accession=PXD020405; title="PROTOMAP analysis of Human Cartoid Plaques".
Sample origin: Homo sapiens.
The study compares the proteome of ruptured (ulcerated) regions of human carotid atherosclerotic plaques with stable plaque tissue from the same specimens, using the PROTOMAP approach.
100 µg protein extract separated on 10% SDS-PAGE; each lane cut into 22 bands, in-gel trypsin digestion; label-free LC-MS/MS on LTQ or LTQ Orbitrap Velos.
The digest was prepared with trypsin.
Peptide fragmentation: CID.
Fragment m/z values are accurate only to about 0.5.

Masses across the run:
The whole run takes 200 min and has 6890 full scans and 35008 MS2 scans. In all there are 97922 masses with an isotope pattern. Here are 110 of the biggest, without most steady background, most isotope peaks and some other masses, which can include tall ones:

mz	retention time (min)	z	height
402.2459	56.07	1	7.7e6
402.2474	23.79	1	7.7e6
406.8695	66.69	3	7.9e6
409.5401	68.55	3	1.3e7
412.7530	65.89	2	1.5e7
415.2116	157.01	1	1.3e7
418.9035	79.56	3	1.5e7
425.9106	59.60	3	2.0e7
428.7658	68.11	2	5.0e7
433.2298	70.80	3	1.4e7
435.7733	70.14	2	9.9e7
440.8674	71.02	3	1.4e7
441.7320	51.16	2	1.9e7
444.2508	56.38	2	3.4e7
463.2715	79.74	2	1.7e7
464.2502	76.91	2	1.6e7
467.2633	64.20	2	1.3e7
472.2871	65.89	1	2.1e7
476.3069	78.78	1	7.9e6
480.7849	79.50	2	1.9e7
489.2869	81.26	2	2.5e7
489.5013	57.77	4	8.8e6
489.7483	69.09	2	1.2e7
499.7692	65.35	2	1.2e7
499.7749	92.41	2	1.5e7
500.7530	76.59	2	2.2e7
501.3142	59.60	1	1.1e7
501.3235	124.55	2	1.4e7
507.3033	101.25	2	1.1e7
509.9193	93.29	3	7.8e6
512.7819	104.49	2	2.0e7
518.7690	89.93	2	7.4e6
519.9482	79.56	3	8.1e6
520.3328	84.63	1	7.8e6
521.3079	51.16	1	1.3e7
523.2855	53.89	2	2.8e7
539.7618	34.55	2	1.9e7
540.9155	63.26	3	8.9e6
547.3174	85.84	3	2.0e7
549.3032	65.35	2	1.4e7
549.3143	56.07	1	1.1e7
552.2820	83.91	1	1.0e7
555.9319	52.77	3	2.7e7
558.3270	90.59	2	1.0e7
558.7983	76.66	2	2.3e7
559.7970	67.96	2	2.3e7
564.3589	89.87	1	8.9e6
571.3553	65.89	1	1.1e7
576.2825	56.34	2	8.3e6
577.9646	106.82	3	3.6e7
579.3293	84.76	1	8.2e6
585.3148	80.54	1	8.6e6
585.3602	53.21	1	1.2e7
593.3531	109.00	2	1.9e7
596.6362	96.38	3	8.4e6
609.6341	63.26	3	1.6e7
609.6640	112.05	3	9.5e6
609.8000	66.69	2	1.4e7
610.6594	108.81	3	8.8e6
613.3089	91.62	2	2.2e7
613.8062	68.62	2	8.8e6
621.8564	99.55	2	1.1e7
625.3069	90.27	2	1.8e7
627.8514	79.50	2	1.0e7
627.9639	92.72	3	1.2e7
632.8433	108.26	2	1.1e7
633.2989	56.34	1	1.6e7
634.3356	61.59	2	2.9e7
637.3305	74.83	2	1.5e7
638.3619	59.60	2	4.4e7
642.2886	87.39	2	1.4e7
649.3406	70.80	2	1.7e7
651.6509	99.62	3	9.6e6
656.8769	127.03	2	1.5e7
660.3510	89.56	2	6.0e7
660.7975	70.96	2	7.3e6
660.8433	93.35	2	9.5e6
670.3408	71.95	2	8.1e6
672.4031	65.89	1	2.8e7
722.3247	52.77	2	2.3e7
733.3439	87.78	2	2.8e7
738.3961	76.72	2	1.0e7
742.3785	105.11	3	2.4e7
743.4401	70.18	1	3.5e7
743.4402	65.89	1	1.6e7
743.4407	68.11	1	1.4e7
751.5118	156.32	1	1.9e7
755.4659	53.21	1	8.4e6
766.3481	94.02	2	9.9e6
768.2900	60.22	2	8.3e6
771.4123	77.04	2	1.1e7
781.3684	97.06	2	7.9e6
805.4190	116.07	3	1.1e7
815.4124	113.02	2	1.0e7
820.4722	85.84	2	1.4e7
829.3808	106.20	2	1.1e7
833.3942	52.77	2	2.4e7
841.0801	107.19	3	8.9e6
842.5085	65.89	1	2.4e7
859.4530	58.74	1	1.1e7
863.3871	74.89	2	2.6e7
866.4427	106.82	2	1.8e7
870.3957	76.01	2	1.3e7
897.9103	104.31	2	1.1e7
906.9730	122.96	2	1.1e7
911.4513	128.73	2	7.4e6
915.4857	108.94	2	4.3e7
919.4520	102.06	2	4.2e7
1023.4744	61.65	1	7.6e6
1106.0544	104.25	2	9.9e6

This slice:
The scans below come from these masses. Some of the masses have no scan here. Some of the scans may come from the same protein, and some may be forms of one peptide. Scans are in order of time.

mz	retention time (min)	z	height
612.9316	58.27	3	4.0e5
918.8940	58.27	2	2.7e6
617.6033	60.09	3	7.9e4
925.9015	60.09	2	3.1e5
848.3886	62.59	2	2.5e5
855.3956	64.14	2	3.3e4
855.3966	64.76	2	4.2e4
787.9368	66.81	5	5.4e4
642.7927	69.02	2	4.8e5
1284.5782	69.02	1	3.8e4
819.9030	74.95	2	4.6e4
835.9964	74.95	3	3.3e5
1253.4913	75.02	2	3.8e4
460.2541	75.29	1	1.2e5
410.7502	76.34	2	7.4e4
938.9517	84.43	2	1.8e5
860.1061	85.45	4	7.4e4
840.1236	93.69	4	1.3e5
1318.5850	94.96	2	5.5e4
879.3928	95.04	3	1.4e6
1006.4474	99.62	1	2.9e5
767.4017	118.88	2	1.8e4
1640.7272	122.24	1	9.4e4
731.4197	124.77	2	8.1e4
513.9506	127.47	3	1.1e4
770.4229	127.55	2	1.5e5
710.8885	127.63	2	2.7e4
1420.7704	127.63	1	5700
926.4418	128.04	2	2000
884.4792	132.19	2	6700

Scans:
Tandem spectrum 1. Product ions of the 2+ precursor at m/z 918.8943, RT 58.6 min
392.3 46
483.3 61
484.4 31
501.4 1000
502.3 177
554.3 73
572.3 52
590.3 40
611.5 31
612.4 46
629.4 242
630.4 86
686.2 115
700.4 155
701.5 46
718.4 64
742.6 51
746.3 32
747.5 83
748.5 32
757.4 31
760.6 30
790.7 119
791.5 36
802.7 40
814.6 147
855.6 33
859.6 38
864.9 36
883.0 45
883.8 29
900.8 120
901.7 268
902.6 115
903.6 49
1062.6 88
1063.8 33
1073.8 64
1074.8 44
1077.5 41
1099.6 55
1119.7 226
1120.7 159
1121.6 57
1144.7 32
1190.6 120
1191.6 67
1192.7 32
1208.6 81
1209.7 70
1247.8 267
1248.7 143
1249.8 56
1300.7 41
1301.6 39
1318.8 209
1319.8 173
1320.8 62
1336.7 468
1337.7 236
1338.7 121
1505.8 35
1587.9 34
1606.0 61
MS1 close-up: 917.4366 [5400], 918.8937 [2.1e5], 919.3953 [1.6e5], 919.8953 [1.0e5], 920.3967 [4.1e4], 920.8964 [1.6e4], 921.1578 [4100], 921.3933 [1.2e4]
Annotation:
ion	m/z
y5	501.4
y7 +LQ	742.6
y8 +C(cam)	902.6
y9 +C(cam)	1062.6
y10 +G	1119.7
y12 +GA	1247.8
y13 +A	1318.8
y15++ +C(cam)T	790.7
b5	590.3
b7 +GA	718.4
b11	1208.6
b12 +Q	1336.7
y6-H2O	611.5
y6-NH3	612.4
y13-H2O	1300.7
b5-H2O	572.3
b7-H2O	700.4
b8-H2O	757.4
b10-H2O	1077.5
b15-H2O	1587.9
a8	747.5
b6-H2O or y6	629.4
y11 or b11-H2O	1190.6
y8 isotope	903.6
y9 isotope	1063.8
y10 isotope	1120.7
b11 isotope	1209.7
y12 isotope	1248.7
y13 isotope	1319.8
b12 isotope	1337.7
Peptide call: EQC(cam)TAGAGC(cam)C(cam)LQPATGR
ID confidence: 99%
Close rivals: none

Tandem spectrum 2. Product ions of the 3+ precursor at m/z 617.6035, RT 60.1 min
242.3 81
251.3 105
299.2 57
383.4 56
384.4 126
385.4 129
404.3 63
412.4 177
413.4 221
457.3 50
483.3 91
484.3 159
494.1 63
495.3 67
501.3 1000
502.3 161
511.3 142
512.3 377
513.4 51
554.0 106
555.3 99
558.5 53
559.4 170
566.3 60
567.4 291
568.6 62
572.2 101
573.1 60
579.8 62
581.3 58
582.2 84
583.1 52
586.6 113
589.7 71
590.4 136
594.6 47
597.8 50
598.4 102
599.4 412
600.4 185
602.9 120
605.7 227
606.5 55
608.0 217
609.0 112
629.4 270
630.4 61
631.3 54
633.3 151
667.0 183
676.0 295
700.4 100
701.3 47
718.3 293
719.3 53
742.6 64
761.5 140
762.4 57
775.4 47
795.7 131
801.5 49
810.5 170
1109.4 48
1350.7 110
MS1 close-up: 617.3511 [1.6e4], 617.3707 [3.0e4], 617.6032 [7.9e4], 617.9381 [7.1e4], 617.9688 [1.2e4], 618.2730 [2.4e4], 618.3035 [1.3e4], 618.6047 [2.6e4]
Compared with scan 1, the neutral mass is about 14.01 Da heavier. The peaks in common include scan 1's b5, b7, y5 and y7. Moved by the same mass: that scan's b12 to 1350.7.
Annotation:
ion	m/z
y4	404.3
y5 +P	501.3
y6 +Q	629.4
y7 +L	742.6
y10++ +GC(cam)C(pam)	567.4
b5	590.4
b7 +GA	718.3
b8 +G	775.4
b10 +C(cam)C(pam)	1109.4
b10++	555.3
b12 +LQ	1350.7
b12++	676.0
b15++ +PAT	810.5
y5-H2O	483.3
y5-NH3	484.3
y10-H2O++	558.5
b5-H2O	572.2
b7-H2O	700.4
b15-H2O++	801.5
y11++ or b11-H2O++	602.9
y13++ or b12-H2O++	667.0
y5 isotope	502.3
y6 isotope	630.4
b7 isotope	719.3
Peptide call: EQC(cam)TAGAGC(cam)C(pam)LQPATGR
ID confidence: 90%
Close rivals: none

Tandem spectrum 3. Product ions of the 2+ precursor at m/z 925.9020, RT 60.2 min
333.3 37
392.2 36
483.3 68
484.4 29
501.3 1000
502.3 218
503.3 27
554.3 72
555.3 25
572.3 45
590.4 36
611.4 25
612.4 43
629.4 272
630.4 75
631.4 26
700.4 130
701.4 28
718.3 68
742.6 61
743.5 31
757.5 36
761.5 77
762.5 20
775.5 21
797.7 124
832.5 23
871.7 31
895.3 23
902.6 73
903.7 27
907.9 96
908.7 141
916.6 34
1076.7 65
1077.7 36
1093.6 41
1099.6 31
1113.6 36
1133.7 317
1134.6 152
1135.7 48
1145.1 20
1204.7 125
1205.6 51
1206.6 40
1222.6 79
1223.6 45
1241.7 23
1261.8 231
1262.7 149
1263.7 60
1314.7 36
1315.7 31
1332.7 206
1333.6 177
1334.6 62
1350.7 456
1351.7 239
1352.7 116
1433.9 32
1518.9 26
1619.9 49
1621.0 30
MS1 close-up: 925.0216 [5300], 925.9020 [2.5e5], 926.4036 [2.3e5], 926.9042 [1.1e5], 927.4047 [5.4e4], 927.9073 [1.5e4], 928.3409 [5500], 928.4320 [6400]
Same neutral mass as scan 2, at another charge and at about the same time. A modification may sit on another residue here, which would move the fragments between the two sites. Recurring here: that scan's b5, b7, b8, b12 and y7.
Annotation:
ion	m/z
y3 +TGR	333.3
y7	742.6
y8 +C(cam)	902.6
y9 +C(pam)	1076.7
y10 +G	1133.7
y11 +A	1204.7
y12 +G	1261.8
y14 +TA	1433.9
y15++ +C(cam)	797.7
b5	590.4
b7 +GA	718.3
b8 +G	775.5
b11 +C(pam)C(cam)L	1222.6
b12 +Q	1350.7
b14 +PA	1518.9
b15 +T	1619.9
y5-H2O	483.3
y6-H2O	611.4
y6-NH3	612.4
y13-H2O	1314.7
b5-H2O	572.3
b7-H2O	700.4
b8-H2O	757.5
y5 or b4-H2O	501.3
b6-H2O or y6	629.4
y13 or b12-H2O	1332.7
y7 isotope	743.5
y8 isotope	903.7
y9 isotope	1077.7
y10 isotope	1134.6
b11 isotope	1223.6
y12 isotope	1262.7
b12 isotope	1351.7
b15 isotope	1621.0
Peptide call: EQC(cam)TAGAGC(pam)C(cam)LQPATGR
ID confidence: 90%
Close rivals: none

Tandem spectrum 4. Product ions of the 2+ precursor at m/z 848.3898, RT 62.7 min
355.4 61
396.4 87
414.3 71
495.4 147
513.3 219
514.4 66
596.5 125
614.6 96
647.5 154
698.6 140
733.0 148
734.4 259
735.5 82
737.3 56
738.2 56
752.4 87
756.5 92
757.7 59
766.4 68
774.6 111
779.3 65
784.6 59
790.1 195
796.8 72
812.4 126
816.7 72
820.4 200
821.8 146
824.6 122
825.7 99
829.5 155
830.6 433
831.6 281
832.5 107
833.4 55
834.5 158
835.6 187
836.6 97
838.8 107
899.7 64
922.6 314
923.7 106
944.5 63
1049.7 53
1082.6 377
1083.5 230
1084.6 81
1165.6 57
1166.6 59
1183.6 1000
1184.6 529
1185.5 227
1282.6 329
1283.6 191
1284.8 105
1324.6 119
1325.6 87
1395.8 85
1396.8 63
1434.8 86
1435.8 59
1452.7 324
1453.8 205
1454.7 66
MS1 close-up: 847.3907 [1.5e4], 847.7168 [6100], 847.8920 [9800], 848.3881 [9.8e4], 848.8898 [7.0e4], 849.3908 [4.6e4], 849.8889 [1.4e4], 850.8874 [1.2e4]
Annotation:
ion	m/z
y5	647.5
y6 +S	734.4
y7 +T	835.6
y8 +S	922.6
y9 +C(cam)	1082.6
y10 +T	1183.6
y11 +V	1282.6
y12 +L	1395.8
y12++	698.6
b5	414.3
b6 +V	513.3
b7 +T	614.6
b8 +C(cam)	774.6
b11 +STS	1049.7
b13 +C(cam)D	1324.6
b14 +Q	1452.7
y3-NH3	355.4
y10-H2O	1165.6
y10-NH3	1166.6
b5-H2O	396.4
b6-H2O	495.4
b7-H2O	596.5
b8-H2O	756.5
b10-H2O	944.5
b14-H2O	1434.8
b6 isotope	514.4
y6 isotope	735.5
b8-H2O isotope	757.7
y7 isotope	836.6
y8 isotope	923.7
y9 isotope	1083.5
y10 isotope	1184.6
y11 isotope	1283.6
b13 isotope	1325.6
y12 isotope	1396.8
b14 isotope	1453.8
Peptide call: GGSVLVTC(cam)STSC(cam)DQPK
ID confidence: 99%
Close rivals: none

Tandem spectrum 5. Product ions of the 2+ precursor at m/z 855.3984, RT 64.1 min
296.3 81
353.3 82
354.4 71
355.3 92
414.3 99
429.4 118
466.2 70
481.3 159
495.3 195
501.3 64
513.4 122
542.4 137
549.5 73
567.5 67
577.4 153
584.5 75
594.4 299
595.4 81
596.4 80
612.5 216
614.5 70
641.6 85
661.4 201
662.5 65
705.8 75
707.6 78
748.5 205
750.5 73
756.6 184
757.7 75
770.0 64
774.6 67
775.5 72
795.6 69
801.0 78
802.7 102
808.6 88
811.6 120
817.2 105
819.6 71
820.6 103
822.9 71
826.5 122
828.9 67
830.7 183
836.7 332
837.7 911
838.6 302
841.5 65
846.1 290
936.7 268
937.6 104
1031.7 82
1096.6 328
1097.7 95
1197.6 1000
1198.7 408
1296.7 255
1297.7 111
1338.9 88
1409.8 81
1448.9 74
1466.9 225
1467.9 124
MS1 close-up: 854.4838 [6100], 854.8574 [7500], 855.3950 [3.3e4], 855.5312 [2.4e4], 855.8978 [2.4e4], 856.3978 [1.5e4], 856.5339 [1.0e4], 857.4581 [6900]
Relative to scan 4, the neutral mass is about 14.02 Da heavier. Recurring here: that scan's b5, b6, b7 and b8. Moved by the same mass: that scan's y5 to 661.4, y6 to 748.5, y8 to 936.7, y9 to 1096.6, y10 to 1197.6.
Annotation:
ion	m/z
y5	661.4
y6 +S	748.5
y8 +ST	936.7
y9 +C(cam)	1096.6
y10 +T	1197.6
y11 +V	1296.7
y12 +L	1409.8
b5	414.3
b6 +V	513.4
b7 +T	614.5
b8 +C(cam)	774.6
y3-NH3	355.3
b6-H2O	495.3
b8-H2O	756.6
b11-H2O	1031.7
b14-H2O	1448.9
y5 isotope	662.5
b8-H2O isotope	757.7
y8 isotope	937.6
y9 isotope	1097.7
y10 isotope	1198.7
y11 isotope	1297.7
Peptide call: GGSVLVTC(cam)STSC(pam)DQPK
ID confidence: 75%
Close rivals: something unlisted - 25%

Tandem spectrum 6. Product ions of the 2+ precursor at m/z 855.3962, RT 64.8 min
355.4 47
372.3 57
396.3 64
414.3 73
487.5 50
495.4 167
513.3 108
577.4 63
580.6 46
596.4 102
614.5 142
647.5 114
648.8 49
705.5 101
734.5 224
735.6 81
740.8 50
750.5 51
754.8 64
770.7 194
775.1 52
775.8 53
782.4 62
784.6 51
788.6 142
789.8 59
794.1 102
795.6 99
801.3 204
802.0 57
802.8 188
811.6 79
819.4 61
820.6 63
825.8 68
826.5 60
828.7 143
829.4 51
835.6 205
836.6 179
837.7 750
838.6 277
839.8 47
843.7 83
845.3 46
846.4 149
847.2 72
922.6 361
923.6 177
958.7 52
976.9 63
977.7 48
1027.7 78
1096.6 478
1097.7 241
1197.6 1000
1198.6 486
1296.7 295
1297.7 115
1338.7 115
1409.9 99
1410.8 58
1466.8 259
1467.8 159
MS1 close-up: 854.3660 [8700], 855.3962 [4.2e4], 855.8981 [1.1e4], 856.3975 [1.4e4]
Against scan 4, the neutral mass is about 14.01 Da heavier. Recurring here: scan 4's b5, b6, b7, y5, y6, y7 and y8. Shifted by that mass: scan 4's b8 to 788.6, b13 to 1338.7, b14 to 1466.8, y9 to 1096.6, y10 to 1197.6.
Annotation:
ion	m/z
y3 +QPK	372.3
y4 +D	487.5
y5 +C(cam)	647.5
y6 +S	734.5
y7 +T	835.6
y8 +S	922.6
y9 +C(pam)	1096.6
y10 +T	1197.6
y11 +V	1296.7
y12 +L	1409.9
y12++	705.5
b5	414.3
b6 +V	513.3
b7 +T	614.5
b8 +C(pam)	788.6
b13	1338.7
b14 +Q	1466.8
y3-NH3	355.4
b5-H2O	396.3
b6-H2O	495.4
b7-H2O	596.4
b10-H2O	958.7
p-H2O++	846.4
y6 isotope	735.6
b8 isotope	789.8
y8 isotope	923.6
y9 isotope	1097.7
y10 isotope	1198.6
y11 isotope	1297.7
y12 isotope	1410.8
b14 isotope	1467.8
Peptide call: GGSVLVTC(pam)STSC(cam)DQPK
ID confidence: 90%
Close rivals: none

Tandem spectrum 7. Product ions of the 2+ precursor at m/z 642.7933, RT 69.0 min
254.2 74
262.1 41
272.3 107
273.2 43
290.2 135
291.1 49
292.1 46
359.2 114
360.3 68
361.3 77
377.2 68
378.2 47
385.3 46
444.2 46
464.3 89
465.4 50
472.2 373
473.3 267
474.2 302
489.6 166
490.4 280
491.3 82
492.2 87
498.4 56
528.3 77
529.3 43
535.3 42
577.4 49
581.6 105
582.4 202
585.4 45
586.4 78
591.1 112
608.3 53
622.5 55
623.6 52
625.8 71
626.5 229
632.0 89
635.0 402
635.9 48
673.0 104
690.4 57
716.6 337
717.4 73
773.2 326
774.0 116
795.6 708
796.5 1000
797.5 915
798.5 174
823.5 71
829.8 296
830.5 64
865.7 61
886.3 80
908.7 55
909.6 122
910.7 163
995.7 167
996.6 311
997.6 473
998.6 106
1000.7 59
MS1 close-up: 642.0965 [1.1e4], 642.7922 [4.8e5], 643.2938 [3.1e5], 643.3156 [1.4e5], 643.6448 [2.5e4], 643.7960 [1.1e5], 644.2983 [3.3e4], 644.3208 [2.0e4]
Annotation:
ion	m/z
y4	464.3
y5 +A	535.3
y7 +PY	795.6
y8 +L	908.7
y9 +S	995.7
y9++	498.4
y10++ +C(pam)	585.4
b2 +DC(pam)	290.2
b3 +S	377.2
b4 +L	490.4
y9-H2O++	489.6
b2-H2O	272.3
b3-H2O	359.2
b4-H2O	472.2
a2	262.1
b4 isotope	491.3
Peptide call: DC(pam)SLPYATESK
ID confidence: 90%
Close rivals: none

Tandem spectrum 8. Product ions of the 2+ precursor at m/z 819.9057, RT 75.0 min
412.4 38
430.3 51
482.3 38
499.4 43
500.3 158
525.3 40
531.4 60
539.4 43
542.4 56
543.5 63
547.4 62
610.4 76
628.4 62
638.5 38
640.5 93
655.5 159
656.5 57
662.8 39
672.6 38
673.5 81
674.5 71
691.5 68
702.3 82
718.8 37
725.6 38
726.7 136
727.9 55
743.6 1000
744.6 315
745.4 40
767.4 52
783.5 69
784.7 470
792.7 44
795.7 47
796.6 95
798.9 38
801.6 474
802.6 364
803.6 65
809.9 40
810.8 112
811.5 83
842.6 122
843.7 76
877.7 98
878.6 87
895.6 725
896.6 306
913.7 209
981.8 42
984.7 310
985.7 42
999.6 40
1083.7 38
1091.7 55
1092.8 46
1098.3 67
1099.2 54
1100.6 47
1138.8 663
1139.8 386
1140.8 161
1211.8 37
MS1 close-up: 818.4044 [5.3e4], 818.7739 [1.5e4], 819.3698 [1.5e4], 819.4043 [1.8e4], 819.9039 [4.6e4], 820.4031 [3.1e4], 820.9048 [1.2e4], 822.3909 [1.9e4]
Annotation:
ion	m/z
y5	547.4
y7 +PV	743.6
y8 +V	842.6
y9 +A	913.7
y11 +PQ	1138.8
y14++ +QGQ	726.7
b5	500.3
b8 +PQA	796.6
b9 +V	895.6
b11 +PV	1091.7
y6-H2O	628.4
b9-H2O	877.7
p-H2O++	810.8
y7 isotope	744.6
y8 isotope	843.7
b9 isotope	896.6
b11 isotope	1092.8
y11 isotope	1139.8
Peptide call: DAQGQPQAVPVSGDLR selected as M+1
ID confidence: 35%
Close rivals: DAQGQPQ(deam)AVPVSGDLR - 5%; something unlisted - 60%
The 1 Da shift has two readings: isotope or deamidation.

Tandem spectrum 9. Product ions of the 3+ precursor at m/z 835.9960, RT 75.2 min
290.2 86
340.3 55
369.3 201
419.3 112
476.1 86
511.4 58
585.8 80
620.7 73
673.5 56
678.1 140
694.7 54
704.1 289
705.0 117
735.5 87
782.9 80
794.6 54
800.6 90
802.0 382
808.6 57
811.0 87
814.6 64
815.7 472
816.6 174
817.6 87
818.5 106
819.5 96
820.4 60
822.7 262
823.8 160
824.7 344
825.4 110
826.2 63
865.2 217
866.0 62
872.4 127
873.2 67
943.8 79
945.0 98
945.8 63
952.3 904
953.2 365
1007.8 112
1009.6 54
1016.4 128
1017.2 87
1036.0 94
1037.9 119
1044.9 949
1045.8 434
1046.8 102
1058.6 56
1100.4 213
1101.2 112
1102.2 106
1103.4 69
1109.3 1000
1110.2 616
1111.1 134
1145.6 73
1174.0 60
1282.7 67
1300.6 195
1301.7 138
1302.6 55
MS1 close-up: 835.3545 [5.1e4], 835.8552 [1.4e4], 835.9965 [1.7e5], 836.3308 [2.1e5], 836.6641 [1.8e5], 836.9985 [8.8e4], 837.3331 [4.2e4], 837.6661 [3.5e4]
Annotation:
ion	m/z
y5++	340.3
y9++	511.4
y12++ +EGF	678.1
y13++ +D	735.5
y14++ +C(cam)	815.7
y15++ +V	865.2
y16++ +C(pam)	952.3
y17++ +Q	1016.4
y18++ +G	1044.9
y19++ +E	1109.3
y20+++ +E	782.9
b2 +C(cam)E	290.2
b3 +E	419.3
b4 +G	476.1
b18++	1037.9
Peptide call: C(cam)EEGQC(pam)VC(cam)DEGFAGVDC(cam)SEKR
ID confidence: 90%
Close rivals: none

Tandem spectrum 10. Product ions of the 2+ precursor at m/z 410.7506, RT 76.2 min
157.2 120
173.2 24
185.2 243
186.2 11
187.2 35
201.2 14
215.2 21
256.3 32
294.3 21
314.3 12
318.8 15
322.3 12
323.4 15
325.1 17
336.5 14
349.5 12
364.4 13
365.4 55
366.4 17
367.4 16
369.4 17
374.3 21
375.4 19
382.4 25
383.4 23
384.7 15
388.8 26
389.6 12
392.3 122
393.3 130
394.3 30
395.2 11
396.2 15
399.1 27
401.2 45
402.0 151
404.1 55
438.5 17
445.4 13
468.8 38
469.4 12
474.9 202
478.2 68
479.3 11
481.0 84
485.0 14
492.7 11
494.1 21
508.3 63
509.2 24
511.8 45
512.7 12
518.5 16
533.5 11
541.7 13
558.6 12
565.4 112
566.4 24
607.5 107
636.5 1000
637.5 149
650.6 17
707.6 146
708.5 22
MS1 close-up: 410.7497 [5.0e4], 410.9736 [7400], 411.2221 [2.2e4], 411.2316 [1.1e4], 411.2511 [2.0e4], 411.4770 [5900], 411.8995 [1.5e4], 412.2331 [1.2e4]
Annotation:
ion	m/z
y2 +FK	294.3
y3 +V	393.3
y4 +D	508.3
y5 +K	636.5
y6 +A	707.6
b2 +IA	185.2
a2	157.2
p-H2O++	402.0
y3 isotope	394.3
y4 isotope	509.2
y5 isotope	637.5
y6 isotope	708.5
Peptide call: IAKDVFK
ID confidence: 80%
Close rivals: LKADVFK - 10%
More than one sequence is compatible with the scan.

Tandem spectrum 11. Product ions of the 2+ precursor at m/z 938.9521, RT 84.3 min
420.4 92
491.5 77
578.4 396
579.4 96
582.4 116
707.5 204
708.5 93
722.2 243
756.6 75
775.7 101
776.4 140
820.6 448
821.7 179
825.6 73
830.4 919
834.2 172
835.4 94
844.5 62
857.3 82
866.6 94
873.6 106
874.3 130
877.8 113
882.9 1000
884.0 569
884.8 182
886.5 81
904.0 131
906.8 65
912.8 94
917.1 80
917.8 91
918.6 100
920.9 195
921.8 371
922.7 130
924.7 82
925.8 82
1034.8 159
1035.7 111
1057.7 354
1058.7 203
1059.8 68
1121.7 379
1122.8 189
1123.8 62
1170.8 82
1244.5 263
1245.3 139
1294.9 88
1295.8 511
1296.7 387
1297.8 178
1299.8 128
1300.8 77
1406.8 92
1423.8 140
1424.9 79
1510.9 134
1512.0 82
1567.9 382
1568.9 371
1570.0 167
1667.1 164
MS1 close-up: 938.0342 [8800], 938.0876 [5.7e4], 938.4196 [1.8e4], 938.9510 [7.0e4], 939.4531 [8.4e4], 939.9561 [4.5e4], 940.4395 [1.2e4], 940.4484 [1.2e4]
Annotation:
ion	m/z
y4	420.4
y5 +A	491.5
y6 +S	578.4
y7 +E	707.5
y8 +L	820.6
y10 +VD	1034.8
y11 +S	1121.7
y12 +C(pam)	1295.8
y13 +Q	1423.8
y14 +S	1510.9
y15 +G	1567.9
y16++ +V	834.2
y17++ +P	882.9
b6	582.4
b7 +C(pam)	756.6
b10 +SVD	1057.7
b11 +L	1170.8
b12 +E	1299.8
y9-NH3	918.6
y13-NH3	1406.8
y15-H2O++	775.7
b8-H2O	825.6
b9-H2O	924.7
y6 isotope	579.4
y7 isotope	708.5
y8 isotope	821.7
y10 isotope	1035.7
b10 isotope	1058.7
y11 isotope	1122.8
y12 isotope	1296.7
b12 isotope	1300.8
y13 isotope	1424.9
y14 isotope	1512.0
y15 isotope	1568.9
Peptide call: LPVGSQC(pam)SVDLESASGEK
ID confidence: 90%
Close rivals: none

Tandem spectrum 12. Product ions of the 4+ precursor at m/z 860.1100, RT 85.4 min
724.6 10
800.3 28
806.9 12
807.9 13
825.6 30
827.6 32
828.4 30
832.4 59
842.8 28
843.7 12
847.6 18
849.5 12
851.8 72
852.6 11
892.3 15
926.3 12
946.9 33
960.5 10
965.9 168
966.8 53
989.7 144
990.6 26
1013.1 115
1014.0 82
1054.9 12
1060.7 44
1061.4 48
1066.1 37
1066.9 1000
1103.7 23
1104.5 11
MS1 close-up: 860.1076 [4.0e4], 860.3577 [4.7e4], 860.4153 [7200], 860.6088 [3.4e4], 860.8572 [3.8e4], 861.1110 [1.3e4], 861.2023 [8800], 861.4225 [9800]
Annotation: no assignments
Peptide call: none found

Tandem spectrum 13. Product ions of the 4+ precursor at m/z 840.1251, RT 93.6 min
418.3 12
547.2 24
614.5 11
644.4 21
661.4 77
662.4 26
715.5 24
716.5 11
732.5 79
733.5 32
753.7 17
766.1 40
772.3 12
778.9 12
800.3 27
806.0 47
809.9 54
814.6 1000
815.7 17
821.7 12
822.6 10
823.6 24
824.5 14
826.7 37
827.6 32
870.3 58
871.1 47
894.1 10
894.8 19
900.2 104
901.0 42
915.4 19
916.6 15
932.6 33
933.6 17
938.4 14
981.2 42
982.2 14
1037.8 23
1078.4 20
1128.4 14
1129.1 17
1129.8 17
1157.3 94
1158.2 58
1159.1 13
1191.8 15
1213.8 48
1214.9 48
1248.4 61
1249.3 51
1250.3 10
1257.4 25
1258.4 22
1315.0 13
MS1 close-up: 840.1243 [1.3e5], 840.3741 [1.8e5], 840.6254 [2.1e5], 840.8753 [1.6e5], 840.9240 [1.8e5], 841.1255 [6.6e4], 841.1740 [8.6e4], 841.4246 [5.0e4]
Annotation:
ion	m/z
y4	547.2
y5 +N	661.4
y6 +A	732.5
y8 +SL	932.6
b19++	1157.3
b20++ +I	1213.8
b21++ +S	1257.4
b23+++ +LA	900.2
y5-NH3	644.4
y6-NH3	715.5
y5 isotope	662.4
y6-NH3 isotope	716.5
y6 isotope	733.5
y8 isotope	933.6
Peptide call: MVQEQC(cam)C(cam)HSQLEE(me)LHC(cam)ATGISLANEQDR
ID confidence: 15%
Close rivals: MVQE(me)QC(cam)C(cam)HSQLEELHC(cam)ATGISLANEQDR - 10%; MVQEQC(cam)C(cam)HSQLE(me)ELHC(cam)ATGISLANEQDR - 10%; something unlisted - 65%
Positional isomers that this scan does not fully resolve.

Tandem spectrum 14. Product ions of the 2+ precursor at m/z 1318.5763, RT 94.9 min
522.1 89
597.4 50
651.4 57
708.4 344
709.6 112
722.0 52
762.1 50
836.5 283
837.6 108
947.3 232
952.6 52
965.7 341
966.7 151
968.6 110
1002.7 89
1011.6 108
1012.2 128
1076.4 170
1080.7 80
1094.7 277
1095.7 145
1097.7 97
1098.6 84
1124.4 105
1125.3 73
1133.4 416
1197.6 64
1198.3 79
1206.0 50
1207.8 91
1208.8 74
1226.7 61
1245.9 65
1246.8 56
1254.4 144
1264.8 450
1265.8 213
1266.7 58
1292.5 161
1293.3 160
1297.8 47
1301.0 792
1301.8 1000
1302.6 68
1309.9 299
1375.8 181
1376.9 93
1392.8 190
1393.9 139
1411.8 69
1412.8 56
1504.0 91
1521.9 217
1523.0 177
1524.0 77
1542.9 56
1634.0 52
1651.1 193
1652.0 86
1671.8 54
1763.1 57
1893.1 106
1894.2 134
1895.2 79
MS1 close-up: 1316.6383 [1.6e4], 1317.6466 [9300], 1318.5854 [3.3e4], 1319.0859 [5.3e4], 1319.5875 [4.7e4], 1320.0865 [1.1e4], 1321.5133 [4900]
Annotation:
ion	m/z
y5	651.4
y6 +G	708.4
y7 +K	836.5
y8 +E	965.7
y9 +E	1094.7
y10 +L	1207.8
y11 +G	1264.8
y12 +Q	1392.8
y13 +E	1521.9
y16 +NQE	1893.1
y16++	947.3
y17++ +E	1011.6
y18++ +E	1076.4
y19++ +N	1133.4
y20++ +E	1197.6
y21++ +L	1254.4
b13	1542.9
b14 +E	1671.8
y12-NH3	1375.8
y14-NH3	1634.0
y17-H2O++	1002.7
b5-H2O	597.4
b8-H2O	968.6
b9-H2O	1097.7
b10-H2O	1226.7
b12-H2O	1411.8
p-H2O++	1309.9
y6 isotope	709.6
y7 isotope	837.6
y8 isotope	966.7
y9 isotope	1095.7
y10 isotope	1208.8
y11 isotope	1265.8
y12-NH3 isotope	1376.9
y12 isotope	1393.9
y13 isotope	1523.0
y16 isotope	1894.2
Peptide call: ELENEENQEEQGLEEKGEEFAR
ID confidence: 90%
Close rivals: none

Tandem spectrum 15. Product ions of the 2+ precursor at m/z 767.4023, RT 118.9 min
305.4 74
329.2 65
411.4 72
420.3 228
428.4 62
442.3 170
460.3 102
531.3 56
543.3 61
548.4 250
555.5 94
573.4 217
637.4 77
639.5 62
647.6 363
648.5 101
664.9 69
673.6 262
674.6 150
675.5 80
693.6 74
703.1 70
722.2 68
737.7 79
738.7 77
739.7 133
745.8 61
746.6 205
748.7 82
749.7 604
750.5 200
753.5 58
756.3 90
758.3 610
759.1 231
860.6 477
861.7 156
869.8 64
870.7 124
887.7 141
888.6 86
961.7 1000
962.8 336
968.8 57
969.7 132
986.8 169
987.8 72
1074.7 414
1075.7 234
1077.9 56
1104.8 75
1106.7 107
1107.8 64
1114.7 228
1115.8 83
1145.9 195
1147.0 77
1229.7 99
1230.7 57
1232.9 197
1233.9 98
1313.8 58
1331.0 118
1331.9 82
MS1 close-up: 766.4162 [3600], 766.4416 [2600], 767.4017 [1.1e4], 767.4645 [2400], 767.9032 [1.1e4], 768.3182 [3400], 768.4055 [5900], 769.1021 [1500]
Annotation:
ion	m/z
y3 +TGK	305.4
y4 +N(deam)	420.3
y5 +Q	548.4
y6 +V	647.6
y7 +V	746.6
y8 +N	860.6
y9 +T	961.7
y10 +I	1074.7
y11 +A	1145.9
y12 +S	1232.9
y13++ +L	673.6
b5	460.3
b6 +I	573.4
b9 +TNV	887.7
b10 +V	986.8
b11 +Q	1114.7
b12 +N(deam)	1229.7
b13 +T	1331.0
b5-H2O	442.3
b6-H2O	555.5
b9-H2O	869.8
b9-NH3	870.7
b10-H2O	968.8
b10-NH3	969.7
b13-NH3	1313.8
p-H2O++	758.3
y6 isotope	648.5
y8 isotope	861.7
b9 isotope	888.6
y9 isotope	962.8
b10 isotope	987.8
y10 isotope	1075.7
b11 isotope	1115.8
y11 isotope	1147.0
b12 isotope	1230.7
y12 isotope	1233.9
b13 isotope	1331.9
Peptide call: GMLSAITNVVQN(deam)TGK
ID confidence: 95%
Close rivals: none

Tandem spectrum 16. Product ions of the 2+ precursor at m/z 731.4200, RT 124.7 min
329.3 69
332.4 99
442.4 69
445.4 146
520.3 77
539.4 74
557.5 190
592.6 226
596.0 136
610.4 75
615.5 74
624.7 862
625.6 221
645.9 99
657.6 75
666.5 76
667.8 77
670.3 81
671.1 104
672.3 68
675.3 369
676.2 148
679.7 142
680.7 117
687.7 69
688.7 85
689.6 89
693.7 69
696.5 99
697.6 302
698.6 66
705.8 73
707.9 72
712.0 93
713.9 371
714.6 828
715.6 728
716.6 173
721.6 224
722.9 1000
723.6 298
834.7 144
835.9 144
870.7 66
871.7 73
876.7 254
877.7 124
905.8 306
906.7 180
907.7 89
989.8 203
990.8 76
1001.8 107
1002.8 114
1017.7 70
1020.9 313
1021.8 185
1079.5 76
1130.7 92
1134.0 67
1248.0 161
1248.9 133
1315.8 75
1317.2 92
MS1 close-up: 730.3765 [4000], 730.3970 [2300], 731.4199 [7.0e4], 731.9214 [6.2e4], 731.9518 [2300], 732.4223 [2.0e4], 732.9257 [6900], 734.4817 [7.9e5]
Annotation:
ion	m/z
y3 +GKK	332.4
y4 +I	445.4
y5 +F	592.6
y6 +E	721.6
y7 +L	834.7
y8 +A	905.8
y9 +D	1020.9
y10 +L	1134.0
y11++ +G	596.0
y12 +G	1248.0
y12++	624.7
y13++ +T	675.3
b4	329.3
b5 +L	442.4
b6 +D	557.5
b9 +ALE	870.7
b10 +F	1017.7
b11 +I	1130.7
b13 +GK	1315.8
y9-H2O	1002.8
y12-H2O++	615.5
b6-H2O	539.4
b7-H2O	610.4
p-H2O++	722.9
y8 isotope	906.7
y9 isotope	1021.8
y12 isotope	1248.9
Peptide call: LTGGLDALEFIGKK
ID confidence: 99%
Close rivals: none

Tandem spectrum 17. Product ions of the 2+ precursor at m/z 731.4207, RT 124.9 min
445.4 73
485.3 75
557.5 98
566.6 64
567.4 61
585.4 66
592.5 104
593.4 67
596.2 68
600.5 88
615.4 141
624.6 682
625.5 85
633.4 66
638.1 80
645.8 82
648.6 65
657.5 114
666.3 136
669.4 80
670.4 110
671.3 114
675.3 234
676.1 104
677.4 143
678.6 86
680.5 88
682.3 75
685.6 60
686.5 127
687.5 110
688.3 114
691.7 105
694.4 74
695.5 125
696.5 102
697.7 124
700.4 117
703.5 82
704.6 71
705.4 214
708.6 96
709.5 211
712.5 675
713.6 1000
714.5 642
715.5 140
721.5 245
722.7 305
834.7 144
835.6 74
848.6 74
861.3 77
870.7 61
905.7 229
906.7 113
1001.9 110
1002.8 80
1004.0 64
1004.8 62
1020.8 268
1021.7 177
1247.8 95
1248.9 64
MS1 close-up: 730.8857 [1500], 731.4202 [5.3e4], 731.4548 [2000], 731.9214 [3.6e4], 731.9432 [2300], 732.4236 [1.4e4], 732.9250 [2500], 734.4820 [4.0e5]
The same precursor as scan 16 and at about the same time. Shared peaks include that scan's y6, y7, y8, y9, y11++, y12, y12++ and y13++.
Annotation:
ion	m/z
y4	445.4
y5 +F	592.5
y6 +E	721.5
y7 +L	834.7
y8 +A	905.7
y9 +D	1020.8
y11++ +GL	596.2
y12 +G	1247.8
y12++	624.6
y13++ +T	675.3
b6	557.5
b9 +ALE	870.7
y6-H2O	703.5
p-H2O++	722.7
y7 isotope	835.6
y8 isotope	906.7
y9 isotope	1021.7
y12 isotope	1248.9
Peptide call: LTGGLDALEFIGKK
ID confidence: 99%
Close rivals: none

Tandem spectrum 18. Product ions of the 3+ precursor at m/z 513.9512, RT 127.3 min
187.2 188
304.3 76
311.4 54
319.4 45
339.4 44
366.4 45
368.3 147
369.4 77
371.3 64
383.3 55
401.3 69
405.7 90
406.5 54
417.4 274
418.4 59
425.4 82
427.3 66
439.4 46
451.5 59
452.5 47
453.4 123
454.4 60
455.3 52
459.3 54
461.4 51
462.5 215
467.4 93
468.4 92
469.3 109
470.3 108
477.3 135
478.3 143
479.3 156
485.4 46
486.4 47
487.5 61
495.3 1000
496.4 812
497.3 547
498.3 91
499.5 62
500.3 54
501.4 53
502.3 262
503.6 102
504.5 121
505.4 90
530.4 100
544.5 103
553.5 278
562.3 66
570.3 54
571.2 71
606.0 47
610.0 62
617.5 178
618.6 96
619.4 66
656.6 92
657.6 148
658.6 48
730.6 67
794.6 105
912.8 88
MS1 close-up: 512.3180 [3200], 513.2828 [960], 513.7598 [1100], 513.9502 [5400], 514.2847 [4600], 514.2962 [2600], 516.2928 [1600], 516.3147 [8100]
Annotation:
ion	m/z
y2 +ER	304.3
y3 +I	417.4
y4 +L	530.4
y5 +S	617.5
y6 +L	730.6
y12++	606.0
b9++	405.7
b10++ +L	462.5
b4-H2O	383.3
b10-H2O++	453.4
b12-H2O++	553.5
y3 isotope	418.4
y5 isotope	618.6
Peptide call: EEAAGPALALSLIER
ID confidence: 90%
Close rivals: none

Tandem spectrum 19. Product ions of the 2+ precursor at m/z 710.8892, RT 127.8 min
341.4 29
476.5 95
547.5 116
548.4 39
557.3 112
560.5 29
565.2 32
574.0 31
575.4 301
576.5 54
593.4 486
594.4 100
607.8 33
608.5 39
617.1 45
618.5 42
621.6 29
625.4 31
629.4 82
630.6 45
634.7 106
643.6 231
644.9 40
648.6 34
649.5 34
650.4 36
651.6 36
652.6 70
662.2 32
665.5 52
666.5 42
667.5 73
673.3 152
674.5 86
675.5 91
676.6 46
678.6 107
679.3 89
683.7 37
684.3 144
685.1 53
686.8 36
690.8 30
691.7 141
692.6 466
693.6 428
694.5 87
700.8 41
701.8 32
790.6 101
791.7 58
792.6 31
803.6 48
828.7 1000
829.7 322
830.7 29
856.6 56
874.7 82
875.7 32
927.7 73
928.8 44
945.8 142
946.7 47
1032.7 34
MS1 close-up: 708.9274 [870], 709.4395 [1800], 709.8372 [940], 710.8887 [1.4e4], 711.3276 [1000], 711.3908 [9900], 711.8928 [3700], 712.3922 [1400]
Annotation:
ion	m/z
y5	476.5
y6 +A	547.5
y7 +A	618.5
y9 +PL	828.7
b6	593.4
b8 +PL	803.6
b9 +A	874.7
b10 +A	945.8
b11 +S	1032.7
b6-H2O	575.4
b9-H2O	856.6
y6 isotope	548.4
b6-H2O isotope	576.5
b6 isotope	594.4
y9 isotope	829.7
b9 isotope	875.7
b10 isotope	946.7
Peptide call: ATFSSVPLAASISAV
ID confidence: 99%
Close rivals: none

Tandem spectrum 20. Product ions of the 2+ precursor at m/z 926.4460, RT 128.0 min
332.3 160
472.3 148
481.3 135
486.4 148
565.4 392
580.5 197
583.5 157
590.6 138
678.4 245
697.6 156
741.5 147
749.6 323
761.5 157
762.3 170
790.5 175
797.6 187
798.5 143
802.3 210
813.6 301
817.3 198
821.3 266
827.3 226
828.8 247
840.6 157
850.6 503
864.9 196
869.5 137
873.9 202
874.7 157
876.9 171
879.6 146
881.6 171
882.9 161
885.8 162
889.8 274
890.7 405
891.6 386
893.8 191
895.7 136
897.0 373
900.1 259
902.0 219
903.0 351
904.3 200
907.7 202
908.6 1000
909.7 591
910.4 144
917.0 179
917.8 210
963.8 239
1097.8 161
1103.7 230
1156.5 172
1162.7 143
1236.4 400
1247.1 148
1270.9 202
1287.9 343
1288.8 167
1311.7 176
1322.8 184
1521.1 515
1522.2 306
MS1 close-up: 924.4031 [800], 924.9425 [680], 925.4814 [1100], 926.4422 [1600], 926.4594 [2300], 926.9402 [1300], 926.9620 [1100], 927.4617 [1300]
Annotation:
ion	m/z
y4	565.4
y5 +L	678.4
y6 +A	749.6
y7 +T	850.6
y8 +L	963.8
b7	889.8
b9 +LT	1103.7
b11 +AL	1287.9
b6-NH3	741.5
b11-NH3	1270.9
p-H2O++	917.8
b11 isotope	1288.8
Peptide call: MQQLEQMLTALDQM(ox)R
ID confidence: 90%
Close rivals: none

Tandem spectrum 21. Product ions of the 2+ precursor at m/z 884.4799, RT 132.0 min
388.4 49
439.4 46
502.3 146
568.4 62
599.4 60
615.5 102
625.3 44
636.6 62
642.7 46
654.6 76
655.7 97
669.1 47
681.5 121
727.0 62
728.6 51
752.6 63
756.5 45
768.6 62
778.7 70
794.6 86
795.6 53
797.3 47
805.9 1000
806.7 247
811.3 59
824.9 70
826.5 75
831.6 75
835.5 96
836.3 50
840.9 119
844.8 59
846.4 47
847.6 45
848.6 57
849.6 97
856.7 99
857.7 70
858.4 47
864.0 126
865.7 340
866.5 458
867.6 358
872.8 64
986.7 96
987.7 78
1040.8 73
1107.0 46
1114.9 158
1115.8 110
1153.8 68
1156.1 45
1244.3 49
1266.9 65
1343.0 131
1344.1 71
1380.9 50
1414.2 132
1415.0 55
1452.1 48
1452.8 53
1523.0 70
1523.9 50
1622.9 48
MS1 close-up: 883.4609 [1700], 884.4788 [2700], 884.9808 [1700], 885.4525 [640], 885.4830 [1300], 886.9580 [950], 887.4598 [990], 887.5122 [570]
Annotation:
ion	m/z
y4	388.4
y5 +N	502.3
y6 +L	615.5
y7 +I	728.6
y9 +EE	986.7
y10 +Q	1114.9
y12 +DI	1343.0
y13 +A	1414.2
y15++ +PV	805.9
b7	654.6
b10 +QEE	1040.8
b11 +I	1153.8
b12 +L	1266.9
b13 +N	1380.9
b14 +A	1452.1
b15 +A	1523.0
b7-H2O	636.6
y10 isotope	1115.8
y12 isotope	1344.1
y13 isotope	1415.0
b15 isotope	1523.9
Peptide call: ASPVADIQEEILNAAVK
ID confidence: 99%
Close rivals: none

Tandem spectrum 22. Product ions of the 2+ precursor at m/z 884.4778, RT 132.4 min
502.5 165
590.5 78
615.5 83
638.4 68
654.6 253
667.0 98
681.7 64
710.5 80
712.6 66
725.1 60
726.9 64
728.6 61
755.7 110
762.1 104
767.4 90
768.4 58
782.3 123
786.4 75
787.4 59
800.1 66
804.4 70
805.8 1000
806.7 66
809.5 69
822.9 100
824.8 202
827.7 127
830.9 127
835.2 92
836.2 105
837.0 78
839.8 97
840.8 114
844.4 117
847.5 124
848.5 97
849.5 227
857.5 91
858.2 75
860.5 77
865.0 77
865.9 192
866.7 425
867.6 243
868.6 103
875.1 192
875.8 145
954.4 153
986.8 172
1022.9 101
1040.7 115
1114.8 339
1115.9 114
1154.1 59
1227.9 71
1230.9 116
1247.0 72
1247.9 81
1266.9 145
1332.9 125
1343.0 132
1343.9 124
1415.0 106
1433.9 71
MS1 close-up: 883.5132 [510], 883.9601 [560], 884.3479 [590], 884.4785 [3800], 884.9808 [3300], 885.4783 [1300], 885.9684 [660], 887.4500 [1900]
Same precursor as scan 21 and at about the same time. Recurring here: that scan's b12, y5, y6, y7, y9, y10, y12 and y15++.
Annotation:
ion	m/z
y5	502.5
y6 +L	615.5
y7 +I	728.6
y9 +EE	986.8
y10 +Q	1114.8
y11 +I	1227.9
y12 +D	1343.0
y15++ +PVA	805.8
b7	654.6
b10 +QEE	1040.7
b12 +IL	1266.9
b14-H2O	1433.9
y10 isotope	1115.9
y12 isotope	1343.9
Peptide call: ASPVADIQEEILNAAVK
ID confidence: 99%
Close rivals: none

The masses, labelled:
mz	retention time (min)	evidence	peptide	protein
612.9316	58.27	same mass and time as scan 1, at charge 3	EQC(cam)TAGAGC(cam)C(cam)LQPATGR	TNC
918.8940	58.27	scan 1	EQC(cam)TAGAGC(cam)C(cam)LQPATGR	TNC
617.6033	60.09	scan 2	EQC(cam)TAGAGC(cam)C(pam)LQPATGR	TNC
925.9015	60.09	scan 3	EQC(cam)TAGAGC(pam)C(cam)LQPATGR	TNC
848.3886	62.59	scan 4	GGSVLVTC(cam)STSC(cam)DQPK	ICAM1
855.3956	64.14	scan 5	GGSVLVTC(cam)STSC(pam)DQPK (uncertain)	ICAM1, if the peptide is right
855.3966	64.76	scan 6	GGSVLVTC(pam)STSC(cam)DQPK	ICAM1
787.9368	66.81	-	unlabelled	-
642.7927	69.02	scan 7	DC(pam)SLPYATESK	FBLN1
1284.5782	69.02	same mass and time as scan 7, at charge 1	DC(pam)SLPYATESK	FBLN1
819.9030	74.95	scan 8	DAQGQPQAVPVSGDLR selected as M+1 (only a guess)	TNXB, if the peptide is right
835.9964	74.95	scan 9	C(cam)EEGQC(pam)VC(cam)DEGFAGVDC(cam)SEKR	TNC
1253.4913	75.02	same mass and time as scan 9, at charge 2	C(cam)EEGQC(pam)VC(cam)DEGFAGVDC(cam)SEKR	TNC
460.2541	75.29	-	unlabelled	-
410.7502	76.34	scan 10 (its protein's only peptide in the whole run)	IAKDVFK (uncertain)	SLC27A4, if the peptide is right (rests on one peptide)
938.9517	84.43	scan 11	LPVGSQC(pam)SVDLESASGEK	TNC
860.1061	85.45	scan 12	unlabelled	-
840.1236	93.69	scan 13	MVQEQC(cam)C(cam)HSQLEE(me)LHC(cam)ATGISLANEQDR (only a guess)	FBLN1, if the peptide is right
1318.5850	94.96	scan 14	ELENEENQEEQGLEEKGEEFAR	FAM114A1
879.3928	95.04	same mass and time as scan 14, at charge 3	ELENEENQEEQGLEEKGEEFAR	FAM114A1
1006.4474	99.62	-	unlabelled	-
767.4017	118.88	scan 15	GMLSAITNVVQN(deam)TGK	FAM114A1
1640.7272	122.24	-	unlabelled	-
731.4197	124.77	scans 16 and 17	LTGGLDALEFIGKK	FAM114A1
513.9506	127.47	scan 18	EEAAGPALALSLIER	PLCD1
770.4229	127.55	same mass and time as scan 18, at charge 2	EEAAGPALALSLIER	PLCD1
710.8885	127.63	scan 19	ATFSSVPLAASISAV	HSPG2
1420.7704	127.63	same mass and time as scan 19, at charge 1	ATFSSVPLAASISAV	HSPG2
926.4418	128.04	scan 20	MQQLEQMLTALDQM(ox)R	STAT3
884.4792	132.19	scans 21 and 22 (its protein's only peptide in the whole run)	ASPVADIQEEILNAAVK	LILRB5 (rests on one peptide)

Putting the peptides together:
- Scans 1, 2, 3, 9 and 11: 3 peptides of Tenascin (TNC, P24821). These scans cover residues 58-75, 138-154 and 356-376 of its 2201 residues.
- Scans 14, 15, 16 and 17: 3 peptides of Protein NOXP20 (FAM114A1, Q8IWE2). These scans cover residues 207-221, 224-237 and 346-367 of its 563 residues.